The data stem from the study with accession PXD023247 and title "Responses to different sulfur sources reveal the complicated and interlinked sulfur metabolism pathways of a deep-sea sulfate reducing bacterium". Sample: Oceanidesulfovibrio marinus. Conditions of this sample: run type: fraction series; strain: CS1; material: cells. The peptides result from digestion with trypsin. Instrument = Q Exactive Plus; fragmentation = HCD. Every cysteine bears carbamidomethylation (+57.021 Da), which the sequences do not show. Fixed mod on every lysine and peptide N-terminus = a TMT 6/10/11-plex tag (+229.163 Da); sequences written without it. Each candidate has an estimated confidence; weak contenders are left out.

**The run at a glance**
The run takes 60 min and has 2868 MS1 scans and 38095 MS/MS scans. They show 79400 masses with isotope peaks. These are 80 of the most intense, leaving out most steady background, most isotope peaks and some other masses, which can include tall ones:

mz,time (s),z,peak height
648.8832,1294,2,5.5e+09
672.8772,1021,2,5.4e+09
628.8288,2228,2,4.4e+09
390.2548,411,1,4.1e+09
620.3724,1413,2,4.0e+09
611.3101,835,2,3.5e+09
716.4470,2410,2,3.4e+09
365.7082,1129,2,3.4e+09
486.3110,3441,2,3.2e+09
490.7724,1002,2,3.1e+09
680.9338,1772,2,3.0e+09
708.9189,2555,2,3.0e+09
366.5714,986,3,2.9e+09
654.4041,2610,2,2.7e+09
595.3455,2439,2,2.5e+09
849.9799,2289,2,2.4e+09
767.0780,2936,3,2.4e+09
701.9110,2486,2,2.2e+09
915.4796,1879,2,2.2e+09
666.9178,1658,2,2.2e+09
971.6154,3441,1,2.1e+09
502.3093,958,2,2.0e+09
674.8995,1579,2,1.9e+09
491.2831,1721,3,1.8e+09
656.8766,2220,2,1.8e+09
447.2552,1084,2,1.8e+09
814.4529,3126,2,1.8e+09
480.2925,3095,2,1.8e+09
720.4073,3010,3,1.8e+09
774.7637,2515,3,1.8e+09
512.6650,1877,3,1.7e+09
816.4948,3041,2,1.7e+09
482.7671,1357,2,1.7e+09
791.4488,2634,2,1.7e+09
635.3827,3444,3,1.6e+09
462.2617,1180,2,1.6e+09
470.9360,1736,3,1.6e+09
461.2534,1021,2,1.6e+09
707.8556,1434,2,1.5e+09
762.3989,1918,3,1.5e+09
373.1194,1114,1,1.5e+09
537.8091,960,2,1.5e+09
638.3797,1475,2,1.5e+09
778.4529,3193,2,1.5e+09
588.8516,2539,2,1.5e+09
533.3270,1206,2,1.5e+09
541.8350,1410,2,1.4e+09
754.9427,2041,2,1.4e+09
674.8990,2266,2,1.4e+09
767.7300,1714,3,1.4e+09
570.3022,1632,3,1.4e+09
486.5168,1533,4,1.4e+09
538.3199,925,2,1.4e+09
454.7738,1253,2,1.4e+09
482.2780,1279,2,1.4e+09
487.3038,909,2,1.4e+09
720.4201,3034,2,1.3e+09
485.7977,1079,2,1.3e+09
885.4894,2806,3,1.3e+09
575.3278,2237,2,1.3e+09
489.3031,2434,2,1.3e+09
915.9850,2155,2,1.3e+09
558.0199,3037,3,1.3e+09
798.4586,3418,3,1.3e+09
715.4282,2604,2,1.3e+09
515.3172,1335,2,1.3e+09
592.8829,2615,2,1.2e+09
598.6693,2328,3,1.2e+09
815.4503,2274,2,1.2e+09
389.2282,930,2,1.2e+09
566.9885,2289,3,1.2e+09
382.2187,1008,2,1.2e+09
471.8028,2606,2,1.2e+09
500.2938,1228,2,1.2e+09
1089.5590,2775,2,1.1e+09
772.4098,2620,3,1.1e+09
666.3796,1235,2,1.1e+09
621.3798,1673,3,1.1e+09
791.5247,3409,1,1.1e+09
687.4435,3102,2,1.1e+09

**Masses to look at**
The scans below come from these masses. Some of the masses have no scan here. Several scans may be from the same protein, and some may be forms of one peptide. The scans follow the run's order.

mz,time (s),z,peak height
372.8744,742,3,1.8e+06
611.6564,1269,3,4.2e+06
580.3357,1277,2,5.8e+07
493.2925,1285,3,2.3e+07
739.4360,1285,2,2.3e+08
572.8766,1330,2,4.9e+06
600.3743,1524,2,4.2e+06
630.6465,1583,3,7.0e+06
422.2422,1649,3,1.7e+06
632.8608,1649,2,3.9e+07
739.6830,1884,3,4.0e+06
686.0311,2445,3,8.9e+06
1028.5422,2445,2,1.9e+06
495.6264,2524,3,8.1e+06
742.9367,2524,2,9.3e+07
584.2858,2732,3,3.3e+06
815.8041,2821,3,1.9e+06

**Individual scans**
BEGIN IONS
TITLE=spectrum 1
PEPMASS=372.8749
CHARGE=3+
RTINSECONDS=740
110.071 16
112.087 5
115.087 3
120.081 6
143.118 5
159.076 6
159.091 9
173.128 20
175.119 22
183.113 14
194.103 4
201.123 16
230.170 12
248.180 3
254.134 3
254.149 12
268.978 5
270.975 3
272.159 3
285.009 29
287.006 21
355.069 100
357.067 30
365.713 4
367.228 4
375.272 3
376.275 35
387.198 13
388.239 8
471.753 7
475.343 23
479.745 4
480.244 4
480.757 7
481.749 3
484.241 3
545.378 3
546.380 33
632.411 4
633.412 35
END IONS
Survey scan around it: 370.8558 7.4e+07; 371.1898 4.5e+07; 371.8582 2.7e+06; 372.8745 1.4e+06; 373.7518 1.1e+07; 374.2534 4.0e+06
Fragment matches: 112.09 [immonium R-17]; 159.09 [immonium W]; 175.12 [y1]; 194.10 [y3(2+)]; 230.17 [tag ion]; 365.71 [b4(2+)]; 387.20 [y3]; 388.24 [b2]; 471.75 [b6(2+)]
Candidate: SAWRPDR
Est. probability: 90%
Alternatives: none
Protein: Multidrug-efflux transporter (E8L03_08340, A0ABX6NEC3)

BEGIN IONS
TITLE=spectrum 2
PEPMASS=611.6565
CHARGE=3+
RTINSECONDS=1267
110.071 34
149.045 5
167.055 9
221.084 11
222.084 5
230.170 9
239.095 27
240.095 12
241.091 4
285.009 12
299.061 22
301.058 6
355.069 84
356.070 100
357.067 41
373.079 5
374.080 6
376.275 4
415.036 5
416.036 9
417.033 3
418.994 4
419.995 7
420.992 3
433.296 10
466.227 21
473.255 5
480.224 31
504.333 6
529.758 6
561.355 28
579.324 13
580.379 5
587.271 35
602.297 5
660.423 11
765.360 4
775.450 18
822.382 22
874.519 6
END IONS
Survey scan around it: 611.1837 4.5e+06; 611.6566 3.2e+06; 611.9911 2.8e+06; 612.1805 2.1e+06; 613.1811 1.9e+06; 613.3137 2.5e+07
Fragment matches: 110.07 [immonium H]; 230.17 [tag ion]; 376.28 [y1]; 433.30 [y2]; 473.26 [b3]; 480.22 [b7(2+)]; 504.33 [y3]; 529.76 [b8(2+)]; 561.36 [y4]; 587.27 [b9(2+)]; 602.30 [b4]; 660.42 [y5]; 765.36 [b5]; 775.45 [y6]; 822.38 [b6]; 874.52 [y7]
Candidate: AGDEYGHVDVGAGK
Est. probability: 99%
Alternatives: none
Protein: Arginine--tRNA ligase (argS, A0ABX6NAA8)

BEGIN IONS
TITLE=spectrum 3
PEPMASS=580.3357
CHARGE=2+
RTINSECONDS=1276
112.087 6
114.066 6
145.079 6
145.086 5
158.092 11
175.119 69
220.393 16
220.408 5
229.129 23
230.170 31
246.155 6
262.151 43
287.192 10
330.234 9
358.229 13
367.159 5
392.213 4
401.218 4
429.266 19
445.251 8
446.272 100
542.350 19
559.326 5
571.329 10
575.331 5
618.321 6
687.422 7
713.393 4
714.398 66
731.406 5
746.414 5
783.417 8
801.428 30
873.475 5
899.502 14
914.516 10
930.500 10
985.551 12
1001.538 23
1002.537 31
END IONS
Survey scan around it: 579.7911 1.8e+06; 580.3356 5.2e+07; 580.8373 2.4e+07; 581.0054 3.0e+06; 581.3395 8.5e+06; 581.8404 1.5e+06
Fragment matches: 112.09 [immonium R-17]; 158.09 [y1-17]; 175.12 [y1]; 229.13 [y2-17]; 230.17 [tag ion]; 246.16 [y2]; 287.19 [b1]; 330.23 [a2]; 358.23 [b2]; 429.27 [b3]; 446.27 [y4]; 542.35 [b4]; 571.33 [parent-18(2+)]; 618.32 [y6]; 713.39 [y7-18]; 714.40 [b6]; 731.41 [y7]; 783.42 [b7-18]; 801.43 [b7]; 873.48 [y9]; 914.52 [b8]; 985.55 [b9]
Candidate: GAALGDSIAR
Est. probability: 99%
Alternatives: none
Protein: Arginine--tRNA ligase (argS, A0ABX6NAA8)

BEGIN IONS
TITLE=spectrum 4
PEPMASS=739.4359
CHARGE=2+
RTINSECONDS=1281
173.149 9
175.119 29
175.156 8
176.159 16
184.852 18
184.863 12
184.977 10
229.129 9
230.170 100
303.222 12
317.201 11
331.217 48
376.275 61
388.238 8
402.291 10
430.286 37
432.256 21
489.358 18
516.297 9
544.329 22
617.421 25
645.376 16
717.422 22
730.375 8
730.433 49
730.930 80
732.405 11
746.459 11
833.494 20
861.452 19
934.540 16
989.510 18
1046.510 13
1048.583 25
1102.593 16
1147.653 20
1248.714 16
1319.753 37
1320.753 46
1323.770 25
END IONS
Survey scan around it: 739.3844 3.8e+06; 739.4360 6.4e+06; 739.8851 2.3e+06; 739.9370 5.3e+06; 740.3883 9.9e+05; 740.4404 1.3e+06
Fragment matches: 230.17 [tag ion]; 303.22 [a1]; 331.22 [b1]; 376.28 [y1]; 402.29 [a2]; 430.29 [b2]; 489.36 [y2]; 544.33 [b3]; 617.42 [y3]; 645.38 [b4]; 730.43 [parent-18(2+)]; 730.93 [parent-18(2+) iso1]; 732.41 [b5]; 746.46 [y4]; 833.49 [y5]; 861.45 [b6]; 934.54 [y6]; 989.51 [b7]; 1048.58 [y7]; 1102.59 [b8]; 1147.65 [y8]
Candidate: TVNTSEQLK
Est. probability: 99%
Alternatives: none
Protein: Probable periplasmic serine endoprotease DegP-like (DQK91_06545, A0A6P1ZJX4)

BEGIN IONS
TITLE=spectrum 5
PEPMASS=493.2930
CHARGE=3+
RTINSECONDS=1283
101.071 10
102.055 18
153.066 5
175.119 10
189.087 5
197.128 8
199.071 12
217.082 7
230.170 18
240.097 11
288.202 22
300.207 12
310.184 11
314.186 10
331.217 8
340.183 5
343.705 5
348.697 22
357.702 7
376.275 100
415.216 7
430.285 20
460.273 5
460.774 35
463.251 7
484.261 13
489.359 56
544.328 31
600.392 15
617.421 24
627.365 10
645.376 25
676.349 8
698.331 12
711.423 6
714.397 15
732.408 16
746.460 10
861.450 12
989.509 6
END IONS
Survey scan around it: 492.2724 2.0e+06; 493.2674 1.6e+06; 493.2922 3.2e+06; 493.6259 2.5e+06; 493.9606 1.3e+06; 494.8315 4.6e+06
Same neutral mass as scan 4, in a different charge state and at about the same time. Shared peaks include that scan's b4, b5, b6, b7, y1, y2, y3 and y4.
Fragment matches: 101.07 [immonium Q]; 102.06 [immonium E]; 189.09 [int. TS]; 199.07 [int. SE-18]; 217.08 [int. SE]; 230.17 [tag ion]; 331.22 [b1]; 376.28 [y1]; 430.29 [b2]; 489.36 [y2]; 544.33 [b3]; 600.39 [y3-17]; 617.42 [y3]; 627.37 [b4-18]; 645.38 [b4]; 714.40 [b5-18]; 732.41 [b5]; 746.46 [y4]; 861.45 [b6]; 989.51 [b7]
Candidate: TVNTSEQLK
Est. probability: 99%
Alternatives: none
Protein: Probable periplasmic serine endoprotease DegP-like (DQK91_06545, A0A6P1ZJX4)

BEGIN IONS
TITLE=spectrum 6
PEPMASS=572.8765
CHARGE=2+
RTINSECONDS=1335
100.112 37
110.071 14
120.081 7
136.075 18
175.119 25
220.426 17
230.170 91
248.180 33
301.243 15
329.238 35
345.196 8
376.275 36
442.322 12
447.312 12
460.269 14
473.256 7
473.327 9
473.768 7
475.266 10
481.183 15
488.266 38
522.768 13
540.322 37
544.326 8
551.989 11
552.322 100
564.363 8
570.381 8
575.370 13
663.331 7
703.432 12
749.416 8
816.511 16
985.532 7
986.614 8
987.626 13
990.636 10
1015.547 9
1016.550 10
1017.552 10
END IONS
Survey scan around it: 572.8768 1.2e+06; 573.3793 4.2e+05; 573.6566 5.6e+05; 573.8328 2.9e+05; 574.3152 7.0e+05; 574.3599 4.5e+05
Fragment matches: 230.17 [tag ion]; 301.24 [a1]; 329.24 [b1]; 376.28 [y1]; 442.32 [b2]; 447.31 [y2]; 564.36 [parent-17(2+)]; 570.38 [b4]; 575.37 [y3]; 703.43 [y5]; 816.51 [y6]
Candidate: VLAGQAK
Est. probability: 98%
Alternatives: none
Protein: Arginine--tRNA ligase (argS, A0ABX6NAA8)

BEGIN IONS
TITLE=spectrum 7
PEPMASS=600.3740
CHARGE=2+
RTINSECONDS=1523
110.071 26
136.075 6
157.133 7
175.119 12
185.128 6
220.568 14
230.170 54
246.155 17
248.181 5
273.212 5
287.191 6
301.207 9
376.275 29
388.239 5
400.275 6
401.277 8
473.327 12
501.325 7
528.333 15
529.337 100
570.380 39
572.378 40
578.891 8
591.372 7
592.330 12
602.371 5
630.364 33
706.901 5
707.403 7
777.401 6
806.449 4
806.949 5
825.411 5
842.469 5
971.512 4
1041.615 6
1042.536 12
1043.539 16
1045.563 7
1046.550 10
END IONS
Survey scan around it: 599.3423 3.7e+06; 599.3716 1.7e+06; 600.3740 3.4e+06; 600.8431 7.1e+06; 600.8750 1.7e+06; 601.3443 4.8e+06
Fragment matches: 230.17 [tag ion]; 273.21 [a1]; 301.21 [b1]; 376.28 [y1]; 388.24 [b2]; 473.33 [y2]; 501.33 [b3]; 570.38 [y3]; 591.37 [parent-18(2+)]; 602.37 [a4]; 630.36 [b4]
Candidate: ASLEPPK
Est. probability: 99%
Alternatives: none
Protein: Arginine--tRNA ligase (argS, A0ABX6NAA8)

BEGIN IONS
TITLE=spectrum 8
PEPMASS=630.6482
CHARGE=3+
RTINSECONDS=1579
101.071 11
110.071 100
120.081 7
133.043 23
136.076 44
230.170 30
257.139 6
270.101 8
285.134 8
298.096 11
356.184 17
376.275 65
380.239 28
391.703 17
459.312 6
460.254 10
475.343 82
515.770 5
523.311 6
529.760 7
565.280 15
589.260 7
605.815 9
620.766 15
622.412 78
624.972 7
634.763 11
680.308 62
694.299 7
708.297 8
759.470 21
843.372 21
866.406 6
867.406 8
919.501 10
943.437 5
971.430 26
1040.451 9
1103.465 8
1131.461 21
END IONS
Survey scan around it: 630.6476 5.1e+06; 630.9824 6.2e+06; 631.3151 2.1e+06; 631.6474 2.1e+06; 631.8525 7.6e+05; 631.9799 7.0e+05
Fragment matches: 101.07 [immonium Q]; 110.07 [immonium H]; 120.08 [immonium F]; 133.04 [immonium C(cam)]; 136.08 [immonium Y]; 230.17 [tag ion]; 257.14 [int. HF-28]; 270.10 [int. CH-28]; 285.13 [int. HF]; 298.10 [int. CH]; 376.28 [y1]; 380.24 [y4(2+)]; 460.25 [y5(2+)]; 475.34 [y2]; 515.77 [y6-17(2+)]; 565.28 [b3]; 605.82 [y7(2+)]; 622.41 [y3]; 624.97 [parent-17(3+)]; 634.76 [b8(2+)]; 680.31 [b4]; 708.30 [b9(2+)]; 759.47 [y4]; 843.37 [b5]; 919.50 [y5]; 943.44 [a6]; 971.43 [b6]; 1103.47 [a7]; 1131.46 [b7]
Candidate: YGDDYQCHFVK
Est. probability: 99%
Alternatives: none
Protein: Hydrogenase iron-sulfur subunit (E8L03_09640, A0ABX6NEY9)

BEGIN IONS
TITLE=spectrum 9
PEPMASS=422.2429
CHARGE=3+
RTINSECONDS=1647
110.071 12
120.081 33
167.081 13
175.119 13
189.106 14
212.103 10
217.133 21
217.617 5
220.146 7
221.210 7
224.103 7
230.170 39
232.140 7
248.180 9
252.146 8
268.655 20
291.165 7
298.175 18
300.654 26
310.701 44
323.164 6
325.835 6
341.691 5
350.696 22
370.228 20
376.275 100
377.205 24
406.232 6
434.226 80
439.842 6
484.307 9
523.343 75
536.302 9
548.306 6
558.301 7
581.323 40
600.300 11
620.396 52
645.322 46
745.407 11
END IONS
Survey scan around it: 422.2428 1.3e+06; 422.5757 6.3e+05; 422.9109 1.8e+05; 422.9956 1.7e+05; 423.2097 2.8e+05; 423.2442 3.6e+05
Fragment matches: 120.08 [immonium F]; 212.10 [int. PN]; 230.17 [tag ion]; 310.70 [y3(2+)]; 370.23 [b2-64]; 376.28 [y1]; 377.21 [b1]; 406.23 [a2]; 434.23 [b2]; 523.34 [y2]; 581.32 [b4-64]; 620.40 [y3]; 645.32 [b4]
Candidate: M(ox)GPNPFK
Est. probability: 99%
Alternatives: none
Protein: Hydrogenase iron-sulfur subunit (E8L03_09640, A0ABX6NEY9)

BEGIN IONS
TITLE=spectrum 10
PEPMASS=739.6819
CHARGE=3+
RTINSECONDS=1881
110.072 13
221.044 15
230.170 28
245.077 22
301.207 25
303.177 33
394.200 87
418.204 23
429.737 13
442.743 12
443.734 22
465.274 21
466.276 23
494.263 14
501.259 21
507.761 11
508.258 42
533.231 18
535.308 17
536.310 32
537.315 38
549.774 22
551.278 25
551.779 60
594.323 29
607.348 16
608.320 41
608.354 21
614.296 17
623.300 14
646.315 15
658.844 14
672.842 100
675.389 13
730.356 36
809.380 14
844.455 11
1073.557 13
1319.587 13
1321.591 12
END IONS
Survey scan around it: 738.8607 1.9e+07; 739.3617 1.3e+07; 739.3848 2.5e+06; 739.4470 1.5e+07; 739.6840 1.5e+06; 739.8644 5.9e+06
Fragment matches: 110.07 [immonium H]; 230.17 [tag ion]; 303.18 [y3]; 394.20 [b5(2+)]; 418.20 [y4]; 443.73 [b6(2+)]; 508.26 [b7(2+)]; 533.23 [y5]; 535.31 [b3]; 549.77 [b8-18(2+)]; 614.30 [b9-18(2+)]; 623.30 [b9(2+)]; 646.32 [y6]; 809.38 [y7]
Candidate: FTGHDVETEYYLN(deam)DAGR
Est. probability: 99%
Alternatives: none
Protein: Arginine--tRNA ligase (argS, A0ABX6NAA8)

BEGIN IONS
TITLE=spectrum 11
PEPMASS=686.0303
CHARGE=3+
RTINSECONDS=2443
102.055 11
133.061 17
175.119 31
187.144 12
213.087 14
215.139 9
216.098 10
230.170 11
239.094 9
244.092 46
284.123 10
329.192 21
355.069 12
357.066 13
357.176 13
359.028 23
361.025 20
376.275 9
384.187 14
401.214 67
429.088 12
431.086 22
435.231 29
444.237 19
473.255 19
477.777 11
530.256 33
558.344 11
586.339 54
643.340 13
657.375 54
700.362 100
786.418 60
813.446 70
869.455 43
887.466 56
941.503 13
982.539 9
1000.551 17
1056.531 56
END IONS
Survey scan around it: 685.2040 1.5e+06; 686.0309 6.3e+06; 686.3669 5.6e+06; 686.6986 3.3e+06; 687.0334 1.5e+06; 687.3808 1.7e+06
Fragment matches: 102.06 [immonium E]; 175.12 [y1]; 187.14 [int. TL-28]; 215.14 [int. TL]; 216.10 [int. N(deam)Q-28]; 230.17 [tag ion]; 244.09 [int. N(deam)Q]; 357.18 [int. LN(deam)Q]; 384.19 [y3-17]; 401.21 [y3]; 473.26 [b2]; 530.26 [y4]; 558.34 [a3]; 586.34 [b3]; 643.34 [y5]; 657.38 [b4]; 700.36 [y6]; 786.42 [b5]; 813.45 [y7]; 869.46 [b6-18]; 887.47 [b6]; 941.50 [y8]; 982.54 [b7-18]; 1000.55 [b7]; 1056.53 [y9]
Candidate: ENIAETLN(deam)QLGIEPER
Est. probability: 95%
Alternatives: none
Protein: Hydrogenase iron-sulfur subunit (E8L03_09640, A0ABX6NEY9)

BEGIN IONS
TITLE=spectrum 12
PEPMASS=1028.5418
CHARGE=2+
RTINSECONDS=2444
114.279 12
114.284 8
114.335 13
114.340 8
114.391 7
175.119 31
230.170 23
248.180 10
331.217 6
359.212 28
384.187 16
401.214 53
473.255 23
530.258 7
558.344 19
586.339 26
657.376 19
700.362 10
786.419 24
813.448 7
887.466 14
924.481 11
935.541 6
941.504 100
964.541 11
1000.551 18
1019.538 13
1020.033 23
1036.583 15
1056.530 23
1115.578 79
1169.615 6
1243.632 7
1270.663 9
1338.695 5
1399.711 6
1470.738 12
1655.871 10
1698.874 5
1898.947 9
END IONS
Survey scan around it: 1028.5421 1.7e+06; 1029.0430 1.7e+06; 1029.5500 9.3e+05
Same neutral mass as scan 11, in a different charge state and at about the same time. The peaks in common include scan 11's b7, y1, y3, y4, y6, y7, y8 and y9.
Fragment matches: 175.12 [y1]; 230.17 [tag ion]; 331.22 [a1]; 359.21 [b1]; 384.19 [y3-17]; 401.21 [y3]; 473.26 [b2]; 530.26 [y4]; 558.34 [a3]; 586.34 [b3]; 657.38 [b4]; 700.36 [y6]; 786.42 [b5]; 813.45 [y7]; 887.47 [b6]; 924.48 [y8-17]; 941.50 [y8]; 1000.55 [b7]; 1019.54 [parent-18(2+)]; 1020.03 [parent-17(2+)]; 1056.53 [y9]; 1115.58 [b8]; 1169.62 [y10]; 1243.63 [b9]; 1270.66 [y11]; 1399.71 [y12]; 1470.74 [y13]; 1655.87 [b13]
Candidate: ENIAETLN(deam)QLGIEPER
Est. probability: 99%
Alternatives: none
Protein: Hydrogenase iron-sulfur subunit (E8L03_09640, A0ABX6NEY9)

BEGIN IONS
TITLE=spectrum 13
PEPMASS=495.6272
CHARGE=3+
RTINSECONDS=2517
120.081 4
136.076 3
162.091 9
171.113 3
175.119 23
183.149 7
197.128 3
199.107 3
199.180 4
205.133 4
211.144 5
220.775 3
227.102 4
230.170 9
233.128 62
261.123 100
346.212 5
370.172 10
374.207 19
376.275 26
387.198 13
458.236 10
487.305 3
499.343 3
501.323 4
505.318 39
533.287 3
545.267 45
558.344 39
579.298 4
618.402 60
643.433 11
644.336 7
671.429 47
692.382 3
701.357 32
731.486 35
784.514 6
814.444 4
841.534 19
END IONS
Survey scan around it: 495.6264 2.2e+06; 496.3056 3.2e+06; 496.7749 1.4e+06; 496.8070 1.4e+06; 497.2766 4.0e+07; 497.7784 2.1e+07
Fragment matches: 175.12 [y1]; 230.17 [tag ion]; 370.17 [y3-17]; 387.20 [y3]; 458.24 [y4]; 501.32 [b3]; 545.27 [y5]; 558.34 [b4]; 643.43 [a5]; 644.34 [y6]; 671.43 [b5]; 701.36 [y7]; 784.51 [b6]; 814.44 [y8]; 841.53 [b7]
Candidate: TGLGLLGVSAPDR
Est. probability: 99%
Alternatives: none
Protein: Arginine--tRNA ligase (argS, A0ABX6NAA8)

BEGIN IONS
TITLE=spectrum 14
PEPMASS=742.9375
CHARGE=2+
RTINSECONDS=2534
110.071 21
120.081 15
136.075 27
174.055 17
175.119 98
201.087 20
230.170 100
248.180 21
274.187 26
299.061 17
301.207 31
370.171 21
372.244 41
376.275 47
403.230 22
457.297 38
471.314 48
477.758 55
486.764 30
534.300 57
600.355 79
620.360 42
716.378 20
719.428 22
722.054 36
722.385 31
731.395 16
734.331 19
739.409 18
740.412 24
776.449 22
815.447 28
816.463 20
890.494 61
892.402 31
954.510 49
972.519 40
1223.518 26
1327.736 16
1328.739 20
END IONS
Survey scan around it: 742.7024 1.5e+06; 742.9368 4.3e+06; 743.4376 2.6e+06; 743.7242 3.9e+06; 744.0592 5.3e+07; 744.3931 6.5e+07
Fragment matches: 175.12 [y1]; 230.17 [tag ion]; 370.17 [y3-17]
Candidate: TGLGLLGVSAPDR
Est. probability: 60%
Alternatives: none
Protein: Arginine--tRNA ligase (argS, A0ABX6NAA8), if the peptide is right

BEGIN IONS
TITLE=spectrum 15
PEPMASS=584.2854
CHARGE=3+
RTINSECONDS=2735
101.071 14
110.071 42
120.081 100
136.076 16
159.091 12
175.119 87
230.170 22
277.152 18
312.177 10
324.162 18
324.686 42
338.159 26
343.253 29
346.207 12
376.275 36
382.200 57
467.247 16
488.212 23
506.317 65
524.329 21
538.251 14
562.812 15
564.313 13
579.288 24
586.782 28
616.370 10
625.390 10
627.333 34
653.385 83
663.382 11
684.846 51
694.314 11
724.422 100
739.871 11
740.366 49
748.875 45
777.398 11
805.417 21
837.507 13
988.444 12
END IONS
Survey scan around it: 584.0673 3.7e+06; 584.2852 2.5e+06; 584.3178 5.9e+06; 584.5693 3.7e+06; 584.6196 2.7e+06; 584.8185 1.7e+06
Fragment matches: 101.07 [immonium Q]; 120.08 [immonium F]; 175.12 [y1]; 230.17 [tag ion]; 324.69 [b3(2+)]; 382.20 [b4(2+)]; 579.29 [y4]; 586.78 [b7(2+)]; 694.31 [y5]; 988.44 [y7]
Candidate: RFDDFFDQFER
Est. probability: 99%
Alternatives: none
Protein: Probable periplasmic serine endoprotease DegP-like (DQK91_06545, A0A6P1ZJX4)

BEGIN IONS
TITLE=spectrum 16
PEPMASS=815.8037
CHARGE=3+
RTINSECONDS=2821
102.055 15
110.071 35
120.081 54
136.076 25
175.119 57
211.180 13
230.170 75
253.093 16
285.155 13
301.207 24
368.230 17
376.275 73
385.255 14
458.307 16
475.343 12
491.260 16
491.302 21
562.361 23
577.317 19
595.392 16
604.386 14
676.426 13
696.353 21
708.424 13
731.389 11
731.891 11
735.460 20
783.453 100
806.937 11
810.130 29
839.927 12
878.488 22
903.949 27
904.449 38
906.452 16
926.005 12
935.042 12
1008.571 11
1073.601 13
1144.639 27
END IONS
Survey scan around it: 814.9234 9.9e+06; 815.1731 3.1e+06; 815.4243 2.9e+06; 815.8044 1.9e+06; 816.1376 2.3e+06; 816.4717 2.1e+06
Fragment matches: 102.06 [immonium E]; 120.08 [immonium F]; 175.12 [y1]; 230.17 [tag ion]; 301.21 [b1]; 368.23 [y3-17]; 385.26 [y3]; 562.36 [y8(2+)]; 577.32 [b3]; 595.39 [y5]; 810.13 [parent-17(3+)]; 878.49 [b6]; 926.01 [b13(2+)]; 935.04 [y15(2+)]
Candidate: AFELTSPAFENGKPIPIR
Est. probability: 90%
Alternatives: none
Protein: YbhB/YbcL family Raf kinase inhibitor-like protein (E8L03_00300, A0ABX6NBJ6)

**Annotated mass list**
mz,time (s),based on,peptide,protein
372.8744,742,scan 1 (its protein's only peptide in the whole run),SAWRPDR,Multidrug-efflux transporter (A0ABX6NEC3) (rests on one peptide)
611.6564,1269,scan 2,AGDEYGHVDVGAGK,argS
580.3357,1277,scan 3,GAALGDSIAR,argS
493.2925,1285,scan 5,TVNTSEQLK,Probable periplasmic serine endoprotease DegP-like (A0A6P1ZJX4)
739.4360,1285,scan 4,TVNTSEQLK,Probable periplasmic serine endoprotease DegP-like (A0A6P1ZJX4)
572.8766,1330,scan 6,VLAGQAK,argS
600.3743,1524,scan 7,ASLEPPK,argS
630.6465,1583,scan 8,YGDDYQCHFVK,Hydrogenase iron-sulfur subunit (A0ABX6NEY9)
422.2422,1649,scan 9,M(ox)GPNPFK,Hydrogenase iron-sulfur subunit (A0ABX6NEY9)
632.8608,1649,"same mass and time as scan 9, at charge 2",M(ox)GPNPFK,Hydrogenase iron-sulfur subunit (A0ABX6NEY9)
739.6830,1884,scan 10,FTGHDVETEYYLN(deam)DAGR,argS
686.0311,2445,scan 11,ENIAETLN(deam)QLGIEPER,Hydrogenase iron-sulfur subunit (A0ABX6NEY9)
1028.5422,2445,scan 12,ENIAETLN(deam)QLGIEPER,Hydrogenase iron-sulfur subunit (A0ABX6NEY9)
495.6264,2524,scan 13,TGLGLLGVSAPDR,argS
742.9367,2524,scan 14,TGLGLLGVSAPDR (uncertain),"argS, if the peptide is right"
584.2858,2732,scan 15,RFDDFFDQFER,Probable periplasmic serine endoprotease DegP-like (A0A6P1ZJX4)
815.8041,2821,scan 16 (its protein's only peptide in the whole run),AFELTSPAFENGKPIPIR,YbhB/YbcL family Raf kinase inhibitor-like protein (A0ABX6NBJ6) (rests on one peptide)

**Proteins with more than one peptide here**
- Scans 2, 3, 6, 7, 10 and 13: 6 peptides of Arginine--tRNA ligase (argS, A0ABX6NAA8). These scans cover residues 26-32, 46-52, 102-115, 137-146, 150-166 and 546-558 of its 559 residues. Scan 14 may belong here too.
- Scans 4, 5 and 15: 2 peptides of Probable periplasmic serine endoprotease DegP-like (DQK91_06545, A0A6P1ZJX4). These scans cover residues 65-73 and 84-94 of its 495 residues.
- Scans 8, 9, 11 and 12: 3 peptides of Hydrogenase iron-sulfur subunit (E8L03_09640, A0ABX6NEY9). These scans cover residues 695-705, 715-730 and 758-764 of its 766 residues.